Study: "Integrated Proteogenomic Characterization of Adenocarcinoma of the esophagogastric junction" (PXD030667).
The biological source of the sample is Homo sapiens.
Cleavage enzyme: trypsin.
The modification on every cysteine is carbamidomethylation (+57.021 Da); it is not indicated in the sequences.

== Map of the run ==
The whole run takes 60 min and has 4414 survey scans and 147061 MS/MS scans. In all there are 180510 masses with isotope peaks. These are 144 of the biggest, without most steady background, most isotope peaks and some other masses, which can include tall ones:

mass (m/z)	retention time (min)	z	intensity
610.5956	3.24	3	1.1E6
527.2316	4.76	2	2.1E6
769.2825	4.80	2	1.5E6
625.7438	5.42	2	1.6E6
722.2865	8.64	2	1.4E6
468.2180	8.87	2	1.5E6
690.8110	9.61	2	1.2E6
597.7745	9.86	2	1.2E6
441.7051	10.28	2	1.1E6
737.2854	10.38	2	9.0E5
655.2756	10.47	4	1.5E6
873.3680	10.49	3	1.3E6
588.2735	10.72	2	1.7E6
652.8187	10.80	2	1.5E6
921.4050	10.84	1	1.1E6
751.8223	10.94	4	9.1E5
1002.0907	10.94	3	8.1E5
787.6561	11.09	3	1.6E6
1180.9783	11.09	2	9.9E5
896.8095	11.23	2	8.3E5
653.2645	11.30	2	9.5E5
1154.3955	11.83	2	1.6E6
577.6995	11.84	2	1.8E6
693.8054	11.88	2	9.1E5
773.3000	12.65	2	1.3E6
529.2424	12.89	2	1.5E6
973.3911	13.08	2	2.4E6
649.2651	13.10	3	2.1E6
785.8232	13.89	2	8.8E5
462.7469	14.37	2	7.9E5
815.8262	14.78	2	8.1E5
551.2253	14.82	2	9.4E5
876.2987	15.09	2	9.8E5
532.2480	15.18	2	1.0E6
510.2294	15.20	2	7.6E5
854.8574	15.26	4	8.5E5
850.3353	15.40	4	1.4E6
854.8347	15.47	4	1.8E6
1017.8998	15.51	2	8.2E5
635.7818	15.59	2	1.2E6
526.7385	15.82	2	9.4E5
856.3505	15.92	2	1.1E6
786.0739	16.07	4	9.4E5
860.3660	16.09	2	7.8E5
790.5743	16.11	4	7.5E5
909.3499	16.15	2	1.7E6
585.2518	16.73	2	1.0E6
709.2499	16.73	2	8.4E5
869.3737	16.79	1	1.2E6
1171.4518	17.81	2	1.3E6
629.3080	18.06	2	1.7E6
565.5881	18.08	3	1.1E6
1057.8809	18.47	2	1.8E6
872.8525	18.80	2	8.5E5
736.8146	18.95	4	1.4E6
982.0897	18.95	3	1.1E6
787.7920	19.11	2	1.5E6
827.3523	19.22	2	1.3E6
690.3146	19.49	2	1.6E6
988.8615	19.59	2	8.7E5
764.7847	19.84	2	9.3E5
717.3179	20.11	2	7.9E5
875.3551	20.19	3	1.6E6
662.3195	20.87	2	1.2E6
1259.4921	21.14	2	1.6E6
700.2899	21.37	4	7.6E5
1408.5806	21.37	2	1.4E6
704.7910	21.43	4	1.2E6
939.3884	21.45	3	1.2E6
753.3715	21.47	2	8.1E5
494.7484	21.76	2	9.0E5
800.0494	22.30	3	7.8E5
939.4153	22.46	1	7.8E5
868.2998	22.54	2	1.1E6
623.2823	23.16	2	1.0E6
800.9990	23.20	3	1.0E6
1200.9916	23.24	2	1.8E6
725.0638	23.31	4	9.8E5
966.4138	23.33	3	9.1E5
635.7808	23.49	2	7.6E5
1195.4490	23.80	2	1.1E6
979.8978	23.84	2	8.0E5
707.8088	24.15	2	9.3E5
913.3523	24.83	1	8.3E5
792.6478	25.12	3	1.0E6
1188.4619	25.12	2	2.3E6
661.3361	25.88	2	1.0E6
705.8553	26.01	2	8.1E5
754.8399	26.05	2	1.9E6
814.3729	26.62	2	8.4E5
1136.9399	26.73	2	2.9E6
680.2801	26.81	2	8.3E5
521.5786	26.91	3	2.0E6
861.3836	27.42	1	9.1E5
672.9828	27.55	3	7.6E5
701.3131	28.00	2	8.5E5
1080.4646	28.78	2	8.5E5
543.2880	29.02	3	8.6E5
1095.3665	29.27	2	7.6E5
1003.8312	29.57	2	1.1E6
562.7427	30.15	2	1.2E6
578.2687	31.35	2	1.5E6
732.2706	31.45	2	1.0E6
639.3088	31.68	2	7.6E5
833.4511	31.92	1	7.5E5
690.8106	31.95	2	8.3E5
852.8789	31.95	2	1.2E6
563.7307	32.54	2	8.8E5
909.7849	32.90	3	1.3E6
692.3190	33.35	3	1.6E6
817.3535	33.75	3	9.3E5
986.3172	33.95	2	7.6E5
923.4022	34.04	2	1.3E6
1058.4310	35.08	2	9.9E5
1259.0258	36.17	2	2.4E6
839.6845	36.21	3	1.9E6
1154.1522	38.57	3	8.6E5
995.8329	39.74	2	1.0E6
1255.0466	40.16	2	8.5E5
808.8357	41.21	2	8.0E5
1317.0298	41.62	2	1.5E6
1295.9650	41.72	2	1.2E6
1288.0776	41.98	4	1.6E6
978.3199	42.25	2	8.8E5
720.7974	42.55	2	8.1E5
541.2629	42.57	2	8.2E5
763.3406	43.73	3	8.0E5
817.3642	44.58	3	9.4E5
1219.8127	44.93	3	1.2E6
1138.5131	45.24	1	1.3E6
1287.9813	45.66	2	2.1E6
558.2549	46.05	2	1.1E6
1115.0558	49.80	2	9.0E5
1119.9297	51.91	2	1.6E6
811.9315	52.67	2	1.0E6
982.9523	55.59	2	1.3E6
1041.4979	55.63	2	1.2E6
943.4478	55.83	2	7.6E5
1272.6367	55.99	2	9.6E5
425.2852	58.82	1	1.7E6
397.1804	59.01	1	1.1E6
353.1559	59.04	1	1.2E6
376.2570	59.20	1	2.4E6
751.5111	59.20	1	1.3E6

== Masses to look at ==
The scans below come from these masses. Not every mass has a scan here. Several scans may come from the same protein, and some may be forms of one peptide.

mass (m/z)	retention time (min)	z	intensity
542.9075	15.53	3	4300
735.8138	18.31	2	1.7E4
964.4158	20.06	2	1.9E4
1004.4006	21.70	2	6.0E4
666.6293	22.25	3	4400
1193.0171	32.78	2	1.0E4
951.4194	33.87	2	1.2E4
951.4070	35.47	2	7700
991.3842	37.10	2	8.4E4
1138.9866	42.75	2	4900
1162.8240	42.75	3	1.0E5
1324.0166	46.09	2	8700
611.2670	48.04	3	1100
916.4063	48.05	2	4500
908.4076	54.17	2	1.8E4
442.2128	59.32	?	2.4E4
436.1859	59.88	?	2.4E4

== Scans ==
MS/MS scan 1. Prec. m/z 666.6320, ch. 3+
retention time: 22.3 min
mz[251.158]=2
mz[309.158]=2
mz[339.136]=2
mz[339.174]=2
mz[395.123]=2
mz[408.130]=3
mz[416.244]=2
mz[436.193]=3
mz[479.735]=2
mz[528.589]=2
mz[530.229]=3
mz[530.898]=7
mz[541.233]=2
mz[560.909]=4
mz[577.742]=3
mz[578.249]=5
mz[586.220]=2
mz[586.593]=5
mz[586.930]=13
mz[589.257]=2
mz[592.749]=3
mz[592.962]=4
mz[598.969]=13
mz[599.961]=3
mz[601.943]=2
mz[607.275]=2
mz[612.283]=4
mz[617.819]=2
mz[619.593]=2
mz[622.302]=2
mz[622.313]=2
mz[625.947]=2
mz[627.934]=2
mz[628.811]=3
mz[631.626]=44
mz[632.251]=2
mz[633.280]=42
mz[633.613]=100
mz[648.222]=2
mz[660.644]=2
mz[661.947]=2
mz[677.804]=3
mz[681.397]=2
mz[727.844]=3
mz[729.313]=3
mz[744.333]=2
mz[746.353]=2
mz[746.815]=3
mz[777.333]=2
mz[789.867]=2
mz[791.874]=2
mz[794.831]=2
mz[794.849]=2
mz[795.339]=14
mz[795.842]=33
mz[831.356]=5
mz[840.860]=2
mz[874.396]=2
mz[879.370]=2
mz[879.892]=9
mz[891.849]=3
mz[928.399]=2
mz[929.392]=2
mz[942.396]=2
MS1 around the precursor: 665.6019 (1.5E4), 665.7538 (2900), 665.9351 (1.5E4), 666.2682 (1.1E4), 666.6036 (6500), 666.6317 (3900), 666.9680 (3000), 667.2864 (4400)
What it could be: unknown

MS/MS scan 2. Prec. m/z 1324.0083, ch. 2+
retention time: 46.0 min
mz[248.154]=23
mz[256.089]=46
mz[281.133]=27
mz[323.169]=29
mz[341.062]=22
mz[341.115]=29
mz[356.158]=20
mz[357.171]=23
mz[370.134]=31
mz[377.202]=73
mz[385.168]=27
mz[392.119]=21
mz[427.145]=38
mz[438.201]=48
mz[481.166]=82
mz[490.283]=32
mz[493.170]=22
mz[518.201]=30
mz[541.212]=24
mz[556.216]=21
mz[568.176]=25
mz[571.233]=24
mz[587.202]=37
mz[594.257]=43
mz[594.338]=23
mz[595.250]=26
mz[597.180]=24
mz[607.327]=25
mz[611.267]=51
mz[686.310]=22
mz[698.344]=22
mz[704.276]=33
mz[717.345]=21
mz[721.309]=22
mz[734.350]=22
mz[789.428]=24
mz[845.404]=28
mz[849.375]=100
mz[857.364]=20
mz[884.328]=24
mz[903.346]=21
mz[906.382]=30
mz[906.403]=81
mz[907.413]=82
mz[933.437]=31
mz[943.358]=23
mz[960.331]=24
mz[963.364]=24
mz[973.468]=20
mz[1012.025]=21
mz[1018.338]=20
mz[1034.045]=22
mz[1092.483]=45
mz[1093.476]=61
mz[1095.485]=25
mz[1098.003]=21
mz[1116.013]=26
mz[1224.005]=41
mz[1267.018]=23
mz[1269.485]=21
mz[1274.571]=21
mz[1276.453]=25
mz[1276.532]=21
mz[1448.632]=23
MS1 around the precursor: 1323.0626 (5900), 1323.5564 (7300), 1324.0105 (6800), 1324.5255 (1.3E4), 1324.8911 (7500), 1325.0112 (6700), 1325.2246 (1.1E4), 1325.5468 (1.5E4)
What it could be:
- NAS(+79.97)DGALMDDNQNEWGDEDLETK | 90%
Protein: Neurogenic locus notch homolog protein 1 (NOTCH1, P46531)
Assigned peaks: 248.154 [y2], 370.134 [b4-H3PO4], 377.202 [y3], 490.283 [y4], 611.267 [b7-H3PO4], 734.350 [y6], 849.375 [y7], 906.403 [y8], 907.413 [y8 iso1], 1092.483 [y9], 1093.476 [y9 iso1]

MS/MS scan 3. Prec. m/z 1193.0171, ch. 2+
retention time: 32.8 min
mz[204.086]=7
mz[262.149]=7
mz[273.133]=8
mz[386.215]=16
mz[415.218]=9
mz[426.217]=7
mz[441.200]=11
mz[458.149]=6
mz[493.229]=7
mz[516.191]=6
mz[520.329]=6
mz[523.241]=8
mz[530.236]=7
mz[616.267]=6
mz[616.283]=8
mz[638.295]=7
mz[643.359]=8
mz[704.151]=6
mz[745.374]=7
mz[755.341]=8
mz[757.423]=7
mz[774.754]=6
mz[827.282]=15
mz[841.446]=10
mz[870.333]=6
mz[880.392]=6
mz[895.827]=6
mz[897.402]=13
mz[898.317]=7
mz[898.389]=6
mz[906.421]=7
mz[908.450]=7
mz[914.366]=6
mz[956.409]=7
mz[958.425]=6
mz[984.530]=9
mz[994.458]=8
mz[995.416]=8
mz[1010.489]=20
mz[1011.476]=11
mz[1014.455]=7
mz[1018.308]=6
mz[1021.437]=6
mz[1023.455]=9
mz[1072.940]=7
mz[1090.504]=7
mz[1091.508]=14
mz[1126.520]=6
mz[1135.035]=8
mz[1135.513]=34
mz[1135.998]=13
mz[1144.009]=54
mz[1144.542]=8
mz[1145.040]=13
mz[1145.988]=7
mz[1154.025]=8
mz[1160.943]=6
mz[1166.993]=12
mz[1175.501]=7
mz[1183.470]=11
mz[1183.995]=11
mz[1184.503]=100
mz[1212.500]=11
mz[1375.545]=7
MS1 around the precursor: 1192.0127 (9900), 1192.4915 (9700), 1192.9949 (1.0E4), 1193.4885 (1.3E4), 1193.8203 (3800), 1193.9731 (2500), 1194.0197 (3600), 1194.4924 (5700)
What it could be:
- QISESTNHIYSNLANCS(+79.97)PNR | 90%
Protein: Mast/stem cell growth factor receptor Kit (KIT, P10721)
Assigned peaks: 386.215 [y3], 441.200 [b4-NH3], 827.282 [y6], 880.392 [b8-NH3], 897.402 [b8], 898.317 [y7], 1010.489 [b9], 1023.455 [y18-H3PO4++], 1144.009 [parent-H3PO4++], 1183.995 [parent-H2O++], 1184.503 [parent-NH3++], 1212.500 [y10], 1375.545 [y11]

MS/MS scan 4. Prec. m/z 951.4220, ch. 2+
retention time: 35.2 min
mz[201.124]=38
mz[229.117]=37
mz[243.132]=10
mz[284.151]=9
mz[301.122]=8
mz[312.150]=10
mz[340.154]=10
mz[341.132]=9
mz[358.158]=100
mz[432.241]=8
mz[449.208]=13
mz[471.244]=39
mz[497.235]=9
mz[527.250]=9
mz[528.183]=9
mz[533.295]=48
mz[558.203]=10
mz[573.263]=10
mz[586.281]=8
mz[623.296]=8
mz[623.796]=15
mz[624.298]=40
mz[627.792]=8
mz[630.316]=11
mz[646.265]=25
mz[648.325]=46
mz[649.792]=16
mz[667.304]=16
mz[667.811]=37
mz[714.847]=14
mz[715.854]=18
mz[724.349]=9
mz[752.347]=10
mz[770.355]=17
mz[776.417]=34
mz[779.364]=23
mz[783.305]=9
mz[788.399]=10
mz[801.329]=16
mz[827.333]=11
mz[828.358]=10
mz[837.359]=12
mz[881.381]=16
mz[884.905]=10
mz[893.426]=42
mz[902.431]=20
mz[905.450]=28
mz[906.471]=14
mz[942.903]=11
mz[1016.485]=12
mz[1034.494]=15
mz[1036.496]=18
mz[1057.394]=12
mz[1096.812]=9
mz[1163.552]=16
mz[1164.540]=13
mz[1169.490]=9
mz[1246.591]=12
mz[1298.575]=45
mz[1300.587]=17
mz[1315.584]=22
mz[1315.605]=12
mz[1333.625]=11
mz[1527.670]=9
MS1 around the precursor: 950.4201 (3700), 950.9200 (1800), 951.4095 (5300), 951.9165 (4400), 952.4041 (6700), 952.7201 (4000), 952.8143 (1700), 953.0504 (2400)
What it could be:
- DIEIST(+79.97)EEEKDTGDLK | 90%
- DIEIS(+79.97)TEEEKDTGDLK | 10%
Protein: La-related protein 7 (LARP7, Q4G0J3)
Assigned peaks (top candidate): 201.124 [a2], 229.117 [b2], 243.132 [int IE], 340.154 [b3-H2O], 358.158 [b3], 432.241 [y4], 471.244 [b4], 533.295 [y5], 573.263 [y10-H2O++], 623.796 [y11-H3PO4++], 630.316 [y6-H2O], 648.325 [y6], 667.304 [y12-H3PO4++], 770.355 [b7-H3PO4], 776.417 [y7], 828.358 [y14-H2O++], 837.359 [y14++], 884.905 [y15-H2O++], 902.431 [parent-H3PO4++], 905.450 [y8], 942.903 [parent-NH3++], 1016.485 [y9-H2O], 1034.494 [y9], 1163.552 [y10], 1246.591 [y11-H3PO4], 1333.625 [y12-H3PO4], 1527.670 [y13-NH3]

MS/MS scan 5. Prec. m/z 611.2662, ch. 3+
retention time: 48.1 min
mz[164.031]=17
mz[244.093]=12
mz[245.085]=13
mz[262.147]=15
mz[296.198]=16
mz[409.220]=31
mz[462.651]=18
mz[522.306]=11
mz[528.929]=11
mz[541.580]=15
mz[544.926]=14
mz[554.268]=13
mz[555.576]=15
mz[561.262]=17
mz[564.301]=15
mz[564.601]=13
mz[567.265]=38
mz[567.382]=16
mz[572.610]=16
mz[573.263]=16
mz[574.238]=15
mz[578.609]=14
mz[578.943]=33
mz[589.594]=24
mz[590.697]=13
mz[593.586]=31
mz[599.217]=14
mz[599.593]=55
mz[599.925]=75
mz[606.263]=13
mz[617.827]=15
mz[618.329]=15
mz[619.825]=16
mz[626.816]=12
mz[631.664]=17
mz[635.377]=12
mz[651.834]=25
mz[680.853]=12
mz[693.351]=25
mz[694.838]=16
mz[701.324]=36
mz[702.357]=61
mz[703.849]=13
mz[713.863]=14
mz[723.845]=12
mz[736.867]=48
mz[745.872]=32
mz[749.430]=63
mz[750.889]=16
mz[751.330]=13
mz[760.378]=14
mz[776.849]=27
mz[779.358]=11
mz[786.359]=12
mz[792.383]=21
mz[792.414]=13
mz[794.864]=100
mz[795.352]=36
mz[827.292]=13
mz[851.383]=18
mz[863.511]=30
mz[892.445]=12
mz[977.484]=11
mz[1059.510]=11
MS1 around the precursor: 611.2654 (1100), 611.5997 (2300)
What it could be:
- DQSTS(+79.97)M(+15.99)SHINLLFSR | 60%
- DQSTSM(+15.99)S(+79.97)HINLLFSR | 35%
Protein: Protein FAM171A1 (FAM171A1, Q5VUB5)
Assigned peaks (top candidate): 244.093 [b2], 409.220 [y3], 522.306 [y4], 578.609 [parent-H3PO4+++], 590.697 [b10-NH3++], 599.217 [b10++], 651.834 [y11-H3PO4++], 702.357 [y12-H3PO4++], 745.872 [y13-H3PO4++], 749.430 [y6], 794.864 [y13++]

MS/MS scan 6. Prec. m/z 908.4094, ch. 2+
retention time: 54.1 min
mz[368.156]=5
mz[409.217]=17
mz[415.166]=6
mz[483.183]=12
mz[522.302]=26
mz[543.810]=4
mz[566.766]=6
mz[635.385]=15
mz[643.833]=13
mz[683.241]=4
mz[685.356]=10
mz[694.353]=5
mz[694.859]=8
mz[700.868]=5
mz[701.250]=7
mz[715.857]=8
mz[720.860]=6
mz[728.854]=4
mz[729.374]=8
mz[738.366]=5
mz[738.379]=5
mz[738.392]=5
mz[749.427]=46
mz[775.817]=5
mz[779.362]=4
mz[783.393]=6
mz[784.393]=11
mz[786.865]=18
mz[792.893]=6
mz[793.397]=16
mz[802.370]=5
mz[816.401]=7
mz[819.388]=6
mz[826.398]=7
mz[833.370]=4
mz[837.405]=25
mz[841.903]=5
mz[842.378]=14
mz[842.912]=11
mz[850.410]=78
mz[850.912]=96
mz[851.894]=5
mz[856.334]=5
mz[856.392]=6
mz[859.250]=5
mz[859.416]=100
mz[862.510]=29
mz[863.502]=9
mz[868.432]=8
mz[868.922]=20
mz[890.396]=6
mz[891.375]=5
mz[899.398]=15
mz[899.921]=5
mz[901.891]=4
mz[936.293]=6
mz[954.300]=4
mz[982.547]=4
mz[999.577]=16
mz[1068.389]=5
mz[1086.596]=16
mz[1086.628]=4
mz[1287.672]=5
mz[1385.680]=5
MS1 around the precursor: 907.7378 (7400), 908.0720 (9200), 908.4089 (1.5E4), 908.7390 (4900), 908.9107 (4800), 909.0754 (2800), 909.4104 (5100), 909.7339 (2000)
What it could be:
- DQSTS(+79.97)MSHINLLFSR | 90%
- DQST(+79.97)SMSHINLLFSR | 5%
Protein: Protein FAM171A1 (FAM171A1, Q5VUB5)
Assigned peaks (top candidate): 409.217 [y3], 522.302 [y4], 543.810 [y9++], 635.385 [y5], 643.833 [y11-H3PO4++], 694.353 [y12-H3PO4++], 694.859 [y12-H3PO4++ iso1], 728.854 [b13-H3PO4++], 749.427 [y6], 786.865 [y13++], 842.378 [y14-NH3++], 859.416 [parent-H3PO4++], 862.510 [y7], 899.398 [parent-H2O++], 936.293 [b8-H2O], 954.300 [b8], 982.547 [y8-NH3], 999.577 [y8], 1086.596 [y9]

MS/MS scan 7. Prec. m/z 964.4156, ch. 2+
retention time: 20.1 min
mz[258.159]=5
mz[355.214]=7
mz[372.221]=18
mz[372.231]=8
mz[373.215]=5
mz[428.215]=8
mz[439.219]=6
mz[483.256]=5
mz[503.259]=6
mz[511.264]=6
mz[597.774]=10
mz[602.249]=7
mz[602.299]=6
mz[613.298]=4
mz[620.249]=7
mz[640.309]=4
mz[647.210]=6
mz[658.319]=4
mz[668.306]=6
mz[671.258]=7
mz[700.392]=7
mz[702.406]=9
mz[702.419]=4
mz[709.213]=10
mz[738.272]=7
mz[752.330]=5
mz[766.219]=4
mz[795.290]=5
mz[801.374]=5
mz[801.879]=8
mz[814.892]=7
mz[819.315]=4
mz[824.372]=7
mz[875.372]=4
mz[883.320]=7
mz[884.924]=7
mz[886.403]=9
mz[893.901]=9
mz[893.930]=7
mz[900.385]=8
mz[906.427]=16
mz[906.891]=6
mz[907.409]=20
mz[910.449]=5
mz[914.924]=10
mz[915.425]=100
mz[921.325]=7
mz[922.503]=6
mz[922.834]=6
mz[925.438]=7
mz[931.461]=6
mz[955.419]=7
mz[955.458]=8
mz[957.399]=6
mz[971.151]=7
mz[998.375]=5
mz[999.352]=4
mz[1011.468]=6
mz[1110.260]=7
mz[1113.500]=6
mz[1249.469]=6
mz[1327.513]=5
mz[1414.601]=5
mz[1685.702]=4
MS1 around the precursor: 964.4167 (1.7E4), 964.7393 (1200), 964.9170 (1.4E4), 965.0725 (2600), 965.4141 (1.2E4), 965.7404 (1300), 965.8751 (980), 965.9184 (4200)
What it could be:
- S(+79.97)RPTSEGSDIESTEPQK | 45%
- SRPTS(+79.97)EGSDIESTEPQK | 25%
- SRPT(+79.97)SEGSDIESTEPQK | 15%
Protein: La-related protein 7 (LARP7, Q4G0J3)
Assigned peaks (top candidate): 372.221 [y3], 483.256 [y4-H2O], 511.264 [b5-H3PO4], 602.299 [y5], 620.249 [b11++], 738.272 [b6], 795.290 [b7], 915.425 [parent-H3PO4++], 931.461 [y8]

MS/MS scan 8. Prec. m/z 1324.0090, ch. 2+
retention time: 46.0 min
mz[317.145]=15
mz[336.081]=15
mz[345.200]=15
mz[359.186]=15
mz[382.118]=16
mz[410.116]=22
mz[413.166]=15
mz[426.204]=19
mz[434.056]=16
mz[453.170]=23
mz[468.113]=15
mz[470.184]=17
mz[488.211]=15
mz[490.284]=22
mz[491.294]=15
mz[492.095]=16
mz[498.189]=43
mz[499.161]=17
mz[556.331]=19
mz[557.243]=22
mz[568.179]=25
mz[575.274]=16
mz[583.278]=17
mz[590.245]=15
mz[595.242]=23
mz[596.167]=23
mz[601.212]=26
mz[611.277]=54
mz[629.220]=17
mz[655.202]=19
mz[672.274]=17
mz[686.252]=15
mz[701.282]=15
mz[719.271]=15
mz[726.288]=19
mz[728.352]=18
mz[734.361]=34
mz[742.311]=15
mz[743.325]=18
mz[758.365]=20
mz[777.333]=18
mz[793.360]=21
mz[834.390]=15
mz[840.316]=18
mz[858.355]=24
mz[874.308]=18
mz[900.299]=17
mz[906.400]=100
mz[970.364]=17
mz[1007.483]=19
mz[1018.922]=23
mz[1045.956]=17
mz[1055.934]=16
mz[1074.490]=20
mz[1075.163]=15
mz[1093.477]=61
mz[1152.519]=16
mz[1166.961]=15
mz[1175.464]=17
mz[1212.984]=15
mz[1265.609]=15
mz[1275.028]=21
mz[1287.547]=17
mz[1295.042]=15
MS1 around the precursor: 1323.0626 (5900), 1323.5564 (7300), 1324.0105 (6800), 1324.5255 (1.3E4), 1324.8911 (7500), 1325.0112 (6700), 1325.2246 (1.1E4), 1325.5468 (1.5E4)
Same precursor as scan 2 and at about the same time. The peaks in common include that scan's y4, y6 and y8.
What it could be:
- NAS(+79.97)DGALMDDNQNEWGDEDLETK | 90%
Protein: Neurogenic locus notch homolog protein 1 (NOTCH1, P46531)
Assigned peaks: 359.186 [y3-H2O], 468.113 [b4], 490.284 [y4], 498.189 [b6-H3PO4], 596.167 [b6], 611.277 [b7-H3PO4], 734.361 [y6], 742.311 [b8-H3PO4], 906.400 [y8], 1275.028 [parent-H3PO4++]

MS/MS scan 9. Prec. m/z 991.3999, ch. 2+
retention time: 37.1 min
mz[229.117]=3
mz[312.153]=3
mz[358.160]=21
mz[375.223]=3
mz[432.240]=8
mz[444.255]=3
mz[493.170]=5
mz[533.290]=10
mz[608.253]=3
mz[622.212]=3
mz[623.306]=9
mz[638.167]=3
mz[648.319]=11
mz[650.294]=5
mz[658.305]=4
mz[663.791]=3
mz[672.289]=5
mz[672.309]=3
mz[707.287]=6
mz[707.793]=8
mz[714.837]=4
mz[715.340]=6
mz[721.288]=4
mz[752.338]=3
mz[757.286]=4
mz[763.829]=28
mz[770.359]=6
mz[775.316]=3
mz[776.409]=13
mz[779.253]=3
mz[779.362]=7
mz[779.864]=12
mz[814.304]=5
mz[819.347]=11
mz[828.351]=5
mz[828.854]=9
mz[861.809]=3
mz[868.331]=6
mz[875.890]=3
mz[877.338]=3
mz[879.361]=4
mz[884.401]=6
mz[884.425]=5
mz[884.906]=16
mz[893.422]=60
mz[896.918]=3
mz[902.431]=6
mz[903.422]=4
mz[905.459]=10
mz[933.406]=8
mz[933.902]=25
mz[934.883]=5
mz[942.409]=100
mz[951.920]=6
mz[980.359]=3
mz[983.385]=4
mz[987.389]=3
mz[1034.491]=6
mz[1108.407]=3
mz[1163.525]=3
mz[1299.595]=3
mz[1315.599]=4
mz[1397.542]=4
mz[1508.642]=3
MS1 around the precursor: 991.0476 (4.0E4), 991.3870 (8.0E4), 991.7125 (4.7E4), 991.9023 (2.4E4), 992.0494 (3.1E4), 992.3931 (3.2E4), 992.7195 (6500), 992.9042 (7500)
Relative to scan 4, this peptide measures about 79.96 Da heavier. Recurring here: that scan's b2, b3, y4, y5, y6, y7, y8 and y9. Moved by the same mass, divided by the ion's charge: scan 4's y14++ to 877.338.
What it could be:
- DIEIS(+79.97)T(+79.97)EEEKDTGDLK | 99%
Protein: La-related protein 7 (LARP7, Q4G0J3)
Assigned peaks: 229.117 [b2], 358.160 [b3], 375.223 [y3], 432.240 [y4], 533.290 [y5], 648.319 [y6], 707.287 [y12-H3PO4++], 707.793 [y12-H3PO4++ iso1], 721.288 [b6-H3PO4], 763.829 [y13-H3PO4++], 776.409 [y7], 828.351 [y14-H3PO4++], 828.854 [y14-H3PO4++ iso1], 861.809 [b14++], 868.331 [y14-H2O++], 877.338 [y14++], 884.906 [y15-H3PO4++], 905.459 [y8], 933.902 [y15++], 942.409 [parent-H3PO4++], 1034.491 [y9], 1108.407 [b9-H3PO4], 1163.525 [y10]

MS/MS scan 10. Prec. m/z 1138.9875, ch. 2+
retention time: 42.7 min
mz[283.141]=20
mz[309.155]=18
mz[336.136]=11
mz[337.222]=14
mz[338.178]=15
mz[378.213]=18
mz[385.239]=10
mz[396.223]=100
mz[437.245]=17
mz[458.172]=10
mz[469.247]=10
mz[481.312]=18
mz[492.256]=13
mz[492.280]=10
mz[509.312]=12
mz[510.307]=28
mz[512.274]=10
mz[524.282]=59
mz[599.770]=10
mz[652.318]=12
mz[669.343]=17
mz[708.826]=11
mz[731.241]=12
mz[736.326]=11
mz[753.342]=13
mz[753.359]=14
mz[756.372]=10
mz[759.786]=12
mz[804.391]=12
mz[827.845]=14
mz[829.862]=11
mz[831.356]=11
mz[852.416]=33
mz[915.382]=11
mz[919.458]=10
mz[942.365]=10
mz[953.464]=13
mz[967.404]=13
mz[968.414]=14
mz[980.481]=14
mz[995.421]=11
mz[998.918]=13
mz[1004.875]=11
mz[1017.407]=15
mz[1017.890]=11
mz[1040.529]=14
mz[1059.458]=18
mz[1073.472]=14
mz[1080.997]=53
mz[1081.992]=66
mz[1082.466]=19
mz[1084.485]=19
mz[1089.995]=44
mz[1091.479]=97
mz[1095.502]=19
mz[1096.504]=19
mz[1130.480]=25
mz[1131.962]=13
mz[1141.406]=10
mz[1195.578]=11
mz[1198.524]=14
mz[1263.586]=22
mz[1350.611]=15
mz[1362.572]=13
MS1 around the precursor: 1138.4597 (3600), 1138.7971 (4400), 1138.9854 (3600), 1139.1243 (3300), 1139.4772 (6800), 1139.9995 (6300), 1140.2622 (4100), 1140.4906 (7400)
What it could be:
- PGQLICCSS(+79.97)VDQVNDSVYR | 85%
- PGQLICCS(+79.97)SVDQVNDSVYR | 10%
Protein: Protein FAM171A1 (FAM171A1, Q5VUB5)
Assigned peaks (top candidate): 283.141 [b3], 338.178 [y2], 378.213 [b4-H2O], 396.223 [b4], 437.245 [y3], 481.312 [a5], 492.280 [b5-NH3], 509.312 [b5], 524.282 [y4], 652.318 [b6-NH3], 669.343 [b6], 736.326 [y6-NH3], 753.359 [y6], 852.416 [y7], 980.481 [y8], 1084.485 [b10-H3PO4], 1089.995 [parent-H3PO4++], 1095.502 [y9], 1096.504 [y9 iso1], 1130.480 [parent-NH3++], 1263.586 [y11-H3PO4], 1350.611 [y12-H3PO4]

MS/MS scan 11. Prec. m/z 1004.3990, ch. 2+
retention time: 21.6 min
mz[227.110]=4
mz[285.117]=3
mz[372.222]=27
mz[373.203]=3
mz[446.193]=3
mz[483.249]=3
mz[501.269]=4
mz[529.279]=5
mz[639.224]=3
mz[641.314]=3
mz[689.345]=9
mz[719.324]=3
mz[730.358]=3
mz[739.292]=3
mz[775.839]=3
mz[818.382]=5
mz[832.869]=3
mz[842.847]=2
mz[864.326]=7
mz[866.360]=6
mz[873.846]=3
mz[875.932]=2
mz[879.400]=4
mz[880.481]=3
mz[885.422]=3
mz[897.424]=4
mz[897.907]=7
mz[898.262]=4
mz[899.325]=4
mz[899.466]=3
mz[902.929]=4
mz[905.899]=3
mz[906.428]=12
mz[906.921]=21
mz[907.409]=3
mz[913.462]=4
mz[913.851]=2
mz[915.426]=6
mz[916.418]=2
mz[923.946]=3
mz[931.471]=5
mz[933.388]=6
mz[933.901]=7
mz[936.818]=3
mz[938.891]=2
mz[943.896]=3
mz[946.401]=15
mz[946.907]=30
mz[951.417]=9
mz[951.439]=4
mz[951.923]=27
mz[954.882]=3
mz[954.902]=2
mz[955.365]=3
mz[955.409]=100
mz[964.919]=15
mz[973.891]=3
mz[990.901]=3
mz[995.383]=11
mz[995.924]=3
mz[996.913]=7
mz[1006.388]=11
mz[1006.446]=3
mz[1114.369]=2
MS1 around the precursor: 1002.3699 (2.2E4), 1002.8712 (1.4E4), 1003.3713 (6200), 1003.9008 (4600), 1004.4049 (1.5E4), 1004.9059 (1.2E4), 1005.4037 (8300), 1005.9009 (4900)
What it could be:
- S(+79.97)RPTSEGS(+79.97)DIESTEPQK | 55%
- S(+79.97)RPTS(+79.97)EGSDIESTEPQK | 15%
- SRPTS(+79.97)EGS(+79.97)DIESTEPQK | 5%
Protein: La-related protein 7 (LARP7, Q4G0J3), if the peptide is right
Assigned peaks (top candidate): 372.222 [y3], 483.249 [y4-H2O], 501.269 [y4], 689.345 [y6], 818.382 [y7], 842.847 [y15++], 864.326 [b8-H3PO4], 913.462 [y8-H2O], 931.471 [y8], 955.409 [parent-H3PO4++], 995.383 [parent-H2O++]

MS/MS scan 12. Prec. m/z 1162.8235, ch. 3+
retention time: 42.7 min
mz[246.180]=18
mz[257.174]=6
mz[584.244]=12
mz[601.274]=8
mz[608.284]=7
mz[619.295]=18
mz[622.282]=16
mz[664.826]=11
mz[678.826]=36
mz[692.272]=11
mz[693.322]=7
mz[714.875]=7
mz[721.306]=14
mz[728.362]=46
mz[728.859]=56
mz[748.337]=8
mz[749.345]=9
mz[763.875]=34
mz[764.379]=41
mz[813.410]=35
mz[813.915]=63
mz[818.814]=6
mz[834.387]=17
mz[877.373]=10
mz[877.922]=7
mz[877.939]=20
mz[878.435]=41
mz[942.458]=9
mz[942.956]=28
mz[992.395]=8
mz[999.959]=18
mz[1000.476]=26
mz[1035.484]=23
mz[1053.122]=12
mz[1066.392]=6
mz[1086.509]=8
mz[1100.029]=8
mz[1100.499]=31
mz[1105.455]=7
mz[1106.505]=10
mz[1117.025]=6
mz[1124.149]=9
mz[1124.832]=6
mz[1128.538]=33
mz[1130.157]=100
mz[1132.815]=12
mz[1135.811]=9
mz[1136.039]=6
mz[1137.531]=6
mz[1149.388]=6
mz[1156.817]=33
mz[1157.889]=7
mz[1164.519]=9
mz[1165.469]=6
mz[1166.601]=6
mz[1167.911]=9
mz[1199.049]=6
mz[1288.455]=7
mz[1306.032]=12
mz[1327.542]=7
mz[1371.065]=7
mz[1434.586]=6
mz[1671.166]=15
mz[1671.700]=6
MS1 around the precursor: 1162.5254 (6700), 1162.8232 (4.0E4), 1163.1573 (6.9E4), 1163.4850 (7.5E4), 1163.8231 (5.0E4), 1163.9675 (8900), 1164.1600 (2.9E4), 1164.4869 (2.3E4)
What it could be: not identified

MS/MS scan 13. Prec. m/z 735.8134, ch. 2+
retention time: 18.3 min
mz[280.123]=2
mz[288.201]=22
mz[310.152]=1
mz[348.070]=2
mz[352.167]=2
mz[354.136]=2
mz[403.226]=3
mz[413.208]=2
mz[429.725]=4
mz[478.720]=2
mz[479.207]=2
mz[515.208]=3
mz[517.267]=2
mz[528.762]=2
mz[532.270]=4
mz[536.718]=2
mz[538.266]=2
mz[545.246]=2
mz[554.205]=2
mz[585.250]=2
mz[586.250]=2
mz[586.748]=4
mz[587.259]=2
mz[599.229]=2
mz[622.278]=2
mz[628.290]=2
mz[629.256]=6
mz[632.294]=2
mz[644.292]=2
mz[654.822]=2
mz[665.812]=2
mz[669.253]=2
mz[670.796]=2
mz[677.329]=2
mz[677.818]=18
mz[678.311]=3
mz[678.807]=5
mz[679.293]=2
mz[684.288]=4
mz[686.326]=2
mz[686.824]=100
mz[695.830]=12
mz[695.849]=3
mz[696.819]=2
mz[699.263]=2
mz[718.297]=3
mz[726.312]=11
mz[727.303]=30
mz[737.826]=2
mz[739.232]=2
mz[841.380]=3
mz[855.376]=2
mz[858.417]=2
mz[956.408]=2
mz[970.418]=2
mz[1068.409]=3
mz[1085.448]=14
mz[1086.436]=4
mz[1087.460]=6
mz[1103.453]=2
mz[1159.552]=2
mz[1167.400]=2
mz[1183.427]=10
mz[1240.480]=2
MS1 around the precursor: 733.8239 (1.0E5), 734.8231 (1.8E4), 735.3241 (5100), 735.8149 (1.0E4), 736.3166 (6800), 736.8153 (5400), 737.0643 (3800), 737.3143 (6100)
What it could be:
- NVADDTRS(+79.97)EDLR | 95%
Protein: Serine/arginine-rich splicing factor 10 (SRSF10, O75494)
Assigned peaks: 288.201 [y2], 403.226 [y3], 429.725 [y7-H3PO4++], 478.720 [y7++], 515.208 [b5], 532.270 [y4], 599.229 [b6-NH3], 629.256 [y10++], 686.824 [parent-H3PO4++], 699.263 [y5], 727.303 [parent-NH3++], 841.380 [b8-H3PO4], 855.376 [y6], 956.408 [y7], 970.418 [b9-H3PO4], 1068.409 [b9], 1085.448 [b10-H3PO4], 1159.552 [y10-H3PO4], 1183.427 [b10], 1240.480 [y10-NH3]

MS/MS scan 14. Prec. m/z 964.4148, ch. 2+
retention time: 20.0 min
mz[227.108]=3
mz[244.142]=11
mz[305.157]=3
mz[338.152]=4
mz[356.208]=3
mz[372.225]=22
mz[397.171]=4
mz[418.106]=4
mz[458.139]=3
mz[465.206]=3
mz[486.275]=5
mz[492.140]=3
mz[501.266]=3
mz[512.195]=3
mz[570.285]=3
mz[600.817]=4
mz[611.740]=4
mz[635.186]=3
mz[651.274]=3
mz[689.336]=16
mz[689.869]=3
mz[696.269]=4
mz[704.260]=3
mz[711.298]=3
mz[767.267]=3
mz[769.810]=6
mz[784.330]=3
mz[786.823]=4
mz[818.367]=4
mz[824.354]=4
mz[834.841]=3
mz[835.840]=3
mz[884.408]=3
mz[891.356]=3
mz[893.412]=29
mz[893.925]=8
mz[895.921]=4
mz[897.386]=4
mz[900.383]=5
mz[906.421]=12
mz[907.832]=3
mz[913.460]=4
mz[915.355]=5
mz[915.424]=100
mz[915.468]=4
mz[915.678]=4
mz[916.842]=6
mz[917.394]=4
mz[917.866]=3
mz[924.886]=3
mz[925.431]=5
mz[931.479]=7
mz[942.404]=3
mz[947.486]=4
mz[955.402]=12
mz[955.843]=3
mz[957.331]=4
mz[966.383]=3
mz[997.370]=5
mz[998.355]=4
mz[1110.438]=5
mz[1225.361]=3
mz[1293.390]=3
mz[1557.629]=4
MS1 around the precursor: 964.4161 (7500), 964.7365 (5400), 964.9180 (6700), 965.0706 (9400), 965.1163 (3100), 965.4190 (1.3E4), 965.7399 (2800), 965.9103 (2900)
What it could be:
- SRPTSEGS(+79.97)DIESTEPQK | 40%
- SRPTS(+79.97)EGSDIESTEPQK | 25%
- SRPT(+79.97)SEGSDIESTEPQK | 10%
- SRPTSEGSDIES(+79.97)TEPQK | 5%
Protein: La-related protein 7 (LARP7, Q4G0J3), if the peptide is right
Assigned peaks (top candidate): 244.142 [b2], 372.225 [y3], 501.266 [y4], 611.740 [b11-NH3++], 689.336 [y6], 769.810 [b14-H2O++], 891.356 [b16++], 913.460 [y8-H2O], 915.424 [parent-H3PO4++], 931.479 [y8], 955.402 [parent-H2O++], 997.370 [b9], 1110.438 [b10]

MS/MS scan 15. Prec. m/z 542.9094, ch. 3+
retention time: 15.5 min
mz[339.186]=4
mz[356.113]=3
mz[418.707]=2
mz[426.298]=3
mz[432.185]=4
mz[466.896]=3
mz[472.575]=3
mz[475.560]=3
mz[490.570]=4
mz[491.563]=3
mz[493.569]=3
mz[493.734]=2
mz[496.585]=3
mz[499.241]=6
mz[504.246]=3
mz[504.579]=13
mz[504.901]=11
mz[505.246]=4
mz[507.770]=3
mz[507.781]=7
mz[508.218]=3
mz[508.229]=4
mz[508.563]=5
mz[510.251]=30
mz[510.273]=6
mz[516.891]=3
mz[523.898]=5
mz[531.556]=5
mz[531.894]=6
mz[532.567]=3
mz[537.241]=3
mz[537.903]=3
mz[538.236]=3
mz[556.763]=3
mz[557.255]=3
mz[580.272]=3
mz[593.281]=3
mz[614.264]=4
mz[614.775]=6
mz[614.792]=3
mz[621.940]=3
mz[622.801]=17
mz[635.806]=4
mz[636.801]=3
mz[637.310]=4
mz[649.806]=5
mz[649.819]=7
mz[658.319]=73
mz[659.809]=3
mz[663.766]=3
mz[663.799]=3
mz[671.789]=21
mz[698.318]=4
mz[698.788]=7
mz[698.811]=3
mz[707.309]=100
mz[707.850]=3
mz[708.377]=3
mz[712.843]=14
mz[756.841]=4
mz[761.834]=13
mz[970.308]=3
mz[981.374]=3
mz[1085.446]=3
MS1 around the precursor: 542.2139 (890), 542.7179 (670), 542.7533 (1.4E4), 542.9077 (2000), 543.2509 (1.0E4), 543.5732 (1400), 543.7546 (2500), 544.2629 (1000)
What it could be:
- NVADDTRS(+79.97)EDLRR | 65%
- NVADDT(+79.97)RSEDLRR | 20%
Protein: Serine/arginine-rich splicing factor 10 (SRSF10, O75494)
Assigned peaks (top candidate): 504.901 [y12+++], 507.770 [y8-H3PO4++], 510.251 [parent-H3PO4+++], 537.241 [parent-NH3+++], 556.763 [y8++], 622.801 [y10-H3PO4++], 658.319 [y11-H3PO4++], 671.789 [y10++], 698.788 [y11-NH3++], 707.309 [y11++], 707.850 [y12-H3PO4++], 756.841 [y12++], 1085.446 [b10-H3PO4]

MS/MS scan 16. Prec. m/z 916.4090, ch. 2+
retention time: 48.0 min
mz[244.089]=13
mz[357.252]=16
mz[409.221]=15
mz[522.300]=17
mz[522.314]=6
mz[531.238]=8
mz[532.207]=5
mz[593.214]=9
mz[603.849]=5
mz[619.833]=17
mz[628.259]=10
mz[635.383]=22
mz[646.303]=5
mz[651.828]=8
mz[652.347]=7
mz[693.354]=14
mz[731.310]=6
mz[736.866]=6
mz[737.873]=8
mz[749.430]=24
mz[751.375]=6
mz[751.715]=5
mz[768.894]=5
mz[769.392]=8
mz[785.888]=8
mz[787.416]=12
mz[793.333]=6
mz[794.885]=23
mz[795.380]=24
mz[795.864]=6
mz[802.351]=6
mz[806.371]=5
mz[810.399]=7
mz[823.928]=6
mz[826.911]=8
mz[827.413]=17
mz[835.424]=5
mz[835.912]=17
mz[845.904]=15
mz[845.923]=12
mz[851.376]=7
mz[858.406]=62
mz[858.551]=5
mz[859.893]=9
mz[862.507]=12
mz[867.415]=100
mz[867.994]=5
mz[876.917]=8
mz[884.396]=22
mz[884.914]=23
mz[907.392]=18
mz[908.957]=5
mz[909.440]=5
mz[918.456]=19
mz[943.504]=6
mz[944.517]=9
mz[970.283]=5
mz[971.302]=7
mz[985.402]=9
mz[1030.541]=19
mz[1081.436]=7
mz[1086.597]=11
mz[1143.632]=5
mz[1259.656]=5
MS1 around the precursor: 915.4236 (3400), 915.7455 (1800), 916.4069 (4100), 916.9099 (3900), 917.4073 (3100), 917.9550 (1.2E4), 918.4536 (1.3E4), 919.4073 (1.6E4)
Relative to scan 6, this peptide measures about 16.00 Da heavier. Recurring here: that scan's y3, y4, y5, y6, y7 and y9. Moved by the same mass: that scan's b8 to 970.283.
What it could be:
- DQSTS(+79.97)M(+15.99)SHINLLFSR | 80%
- DQS(+79.97)TSM(+15.99)SHINLLFSR | 10%
- DQSTSM(+15.99)S(+79.97)HINLLFSR | 5%
Protein: Protein FAM171A1 (FAM171A1, Q5VUB5)
Assigned peaks (top candidate): 244.089 [b2], 409.221 [y3], 522.300 [y4], 635.383 [y5], 651.828 [y11-H3PO4++], 749.430 [y6], 862.507 [y7], 867.415 [parent-H3PO4++], 884.396 [parent-CH4SO++], 907.392 [parent-H2O++], 970.283 [b8], 985.402 [b9-H3PO4], 1086.597 [y9]

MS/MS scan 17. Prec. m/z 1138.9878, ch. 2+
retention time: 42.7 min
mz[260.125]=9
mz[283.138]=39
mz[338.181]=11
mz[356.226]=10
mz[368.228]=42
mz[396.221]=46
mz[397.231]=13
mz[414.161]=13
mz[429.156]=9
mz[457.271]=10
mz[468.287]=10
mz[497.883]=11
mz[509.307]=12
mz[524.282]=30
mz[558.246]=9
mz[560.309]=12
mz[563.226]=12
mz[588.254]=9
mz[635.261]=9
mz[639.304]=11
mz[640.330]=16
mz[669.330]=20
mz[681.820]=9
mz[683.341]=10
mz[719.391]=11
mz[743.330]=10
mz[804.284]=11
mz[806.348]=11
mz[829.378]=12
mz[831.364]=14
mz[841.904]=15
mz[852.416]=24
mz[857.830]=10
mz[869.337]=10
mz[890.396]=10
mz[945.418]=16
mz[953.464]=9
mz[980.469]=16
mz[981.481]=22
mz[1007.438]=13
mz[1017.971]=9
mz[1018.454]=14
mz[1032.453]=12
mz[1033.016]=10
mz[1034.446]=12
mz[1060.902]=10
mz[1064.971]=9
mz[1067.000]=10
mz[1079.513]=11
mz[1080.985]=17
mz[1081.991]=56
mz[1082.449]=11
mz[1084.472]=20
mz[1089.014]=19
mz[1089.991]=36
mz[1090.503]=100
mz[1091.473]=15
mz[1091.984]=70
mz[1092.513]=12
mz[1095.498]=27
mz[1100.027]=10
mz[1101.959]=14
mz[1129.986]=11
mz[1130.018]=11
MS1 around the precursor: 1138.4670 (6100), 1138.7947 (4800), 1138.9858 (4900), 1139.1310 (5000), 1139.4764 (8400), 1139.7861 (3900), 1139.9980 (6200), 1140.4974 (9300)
Same precursor as scan 10 and at about the same time. Shared peaks include scan 10's b4, b5, b6, y2, y4, y7, y8 and y9.
What it could be:
- PGQLICCSS(+79.97)VDQVNDSVYR | 55%
- PGQLICCS(+79.97)SVDQVNDSVYR | 40%
Protein: Protein FAM171A1 (FAM171A1, Q5VUB5)
Assigned peaks (top candidate): 283.138 [b3], 338.181 [y2], 368.228 [a4], 396.221 [b4], 509.307 [b5], 524.282 [y4], 639.304 [y5], 669.330 [b6], 829.378 [b7], 852.416 [y7], 980.469 [y8], 1084.472 [b10-H3PO4], 1089.991 [parent-H3PO4++], 1095.498 [y9], 1129.986 [parent-H2O++]

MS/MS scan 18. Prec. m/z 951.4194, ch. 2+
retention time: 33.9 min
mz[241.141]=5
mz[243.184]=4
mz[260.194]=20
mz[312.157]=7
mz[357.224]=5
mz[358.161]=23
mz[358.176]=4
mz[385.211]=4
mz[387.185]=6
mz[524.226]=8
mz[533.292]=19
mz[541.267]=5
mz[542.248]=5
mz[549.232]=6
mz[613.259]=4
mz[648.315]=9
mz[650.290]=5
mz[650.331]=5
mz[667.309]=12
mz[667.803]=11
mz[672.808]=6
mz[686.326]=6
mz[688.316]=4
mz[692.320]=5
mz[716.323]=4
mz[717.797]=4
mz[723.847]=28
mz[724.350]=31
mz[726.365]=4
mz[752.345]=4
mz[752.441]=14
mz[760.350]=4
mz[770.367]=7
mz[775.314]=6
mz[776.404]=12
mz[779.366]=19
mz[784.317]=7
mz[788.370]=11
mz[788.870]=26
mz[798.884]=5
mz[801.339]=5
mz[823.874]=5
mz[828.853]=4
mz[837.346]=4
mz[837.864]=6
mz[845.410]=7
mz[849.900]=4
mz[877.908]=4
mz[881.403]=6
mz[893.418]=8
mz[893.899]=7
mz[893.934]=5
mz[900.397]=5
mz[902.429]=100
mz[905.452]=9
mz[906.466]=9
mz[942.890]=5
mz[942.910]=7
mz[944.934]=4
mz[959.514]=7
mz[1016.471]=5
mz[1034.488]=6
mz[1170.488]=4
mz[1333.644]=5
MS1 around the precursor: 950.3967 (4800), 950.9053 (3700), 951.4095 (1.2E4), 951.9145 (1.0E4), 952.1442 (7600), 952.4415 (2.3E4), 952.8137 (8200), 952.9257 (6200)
Same precursor as scan 4. A modification may sit on another residue here, which would move the fragments between the two sites. Recurring here: scan 4's b3, y5, y6, y7, y8, y9 and y14++.
What it could be:
- DIEIS(+79.97)TEEEKDTGDLK | 75%
- DIEIST(+79.97)EEEKDTGDLK | 25%
Protein: La-related protein 7 (LARP7, Q4G0J3)
Assigned peaks (top candidate): 260.194 [y2], 358.161 [b3], 387.185 [int EEK], 533.292 [y5], 648.315 [y6], 667.309 [y12-H3PO4++], 723.847 [y13-H3PO4++], 724.350 [y13-H3PO4++ iso1], 770.367 [b7-H3PO4], 776.404 [y7], 788.370 [y14-H3PO4++], 828.853 [y14-NH3++], 837.346 [y14++], 893.899 [y15++], 902.429 [parent-H3PO4++], 905.452 [y8], 942.910 [parent-NH3++], 1016.471 [y9-H2O], 1034.488 [y9]

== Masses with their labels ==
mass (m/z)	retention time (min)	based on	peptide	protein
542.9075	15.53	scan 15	NVADDTRS(+79.97)EDLRR (site uncertain)	SRSF10
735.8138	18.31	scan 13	NVADDTRS(+79.97)EDLR	SRSF10
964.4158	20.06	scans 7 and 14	S(+79.97)RPTSEGSDIESTEPQK (site uncertain)	LARP7
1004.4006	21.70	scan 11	S(+79.97)RPTSEGS(+79.97)DIESTEPQK (uncertain)	LARP7, if the peptide is right
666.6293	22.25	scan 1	no label	-
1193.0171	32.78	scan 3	QISESTNHIYSNLANCS(+79.97)PNR	KIT
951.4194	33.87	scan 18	DIEIS(+79.97)TEEEKDTGDLK (site uncertain)	LARP7
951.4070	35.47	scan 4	DIEIST(+79.97)EEEKDTGDLK (site uncertain)	LARP7
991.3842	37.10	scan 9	DIEIS(+79.97)T(+79.97)EEEKDTGDLK	LARP7
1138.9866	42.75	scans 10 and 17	PGQLICCSS(+79.97)VDQVNDSVYR (site uncertain)	FAM171A1
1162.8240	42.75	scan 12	no label	-
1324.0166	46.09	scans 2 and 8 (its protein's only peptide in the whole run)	NAS(+79.97)DGALMDDNQNEWGDEDLETK	NOTCH1 (rests on one peptide)
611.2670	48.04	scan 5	DQSTS(+79.97)M(+15.99)SHINLLFSR (site uncertain)	FAM171A1
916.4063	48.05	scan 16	DQSTS(+79.97)M(+15.99)SHINLLFSR (site uncertain)	FAM171A1
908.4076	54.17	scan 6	DQSTS(+79.97)MSHINLLFSR (site uncertain)	FAM171A1
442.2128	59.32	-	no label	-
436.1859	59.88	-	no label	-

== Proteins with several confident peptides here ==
- Scans 4, 7, 9 and 18: 2 peptides of La-related protein 7 (LARP7, Q4G0J3). These scans cover residues 254-270 and 333-348 of its 582 residues. Scans 11 and 14 may belong here too.
- Scans 5, 6, 10, 16 and 17: 2 peptides of Protein FAM171A1 (FAM171A1, Q5VUB5). These scans cover residues 354-368 and 557-575 of its 890 residues.
- Scans 13 and 15: 2 peptides of Serine/arginine-rich splicing factor 10 (SRSF10, O75494). These scans cover residues 16-28 of its 262 residues.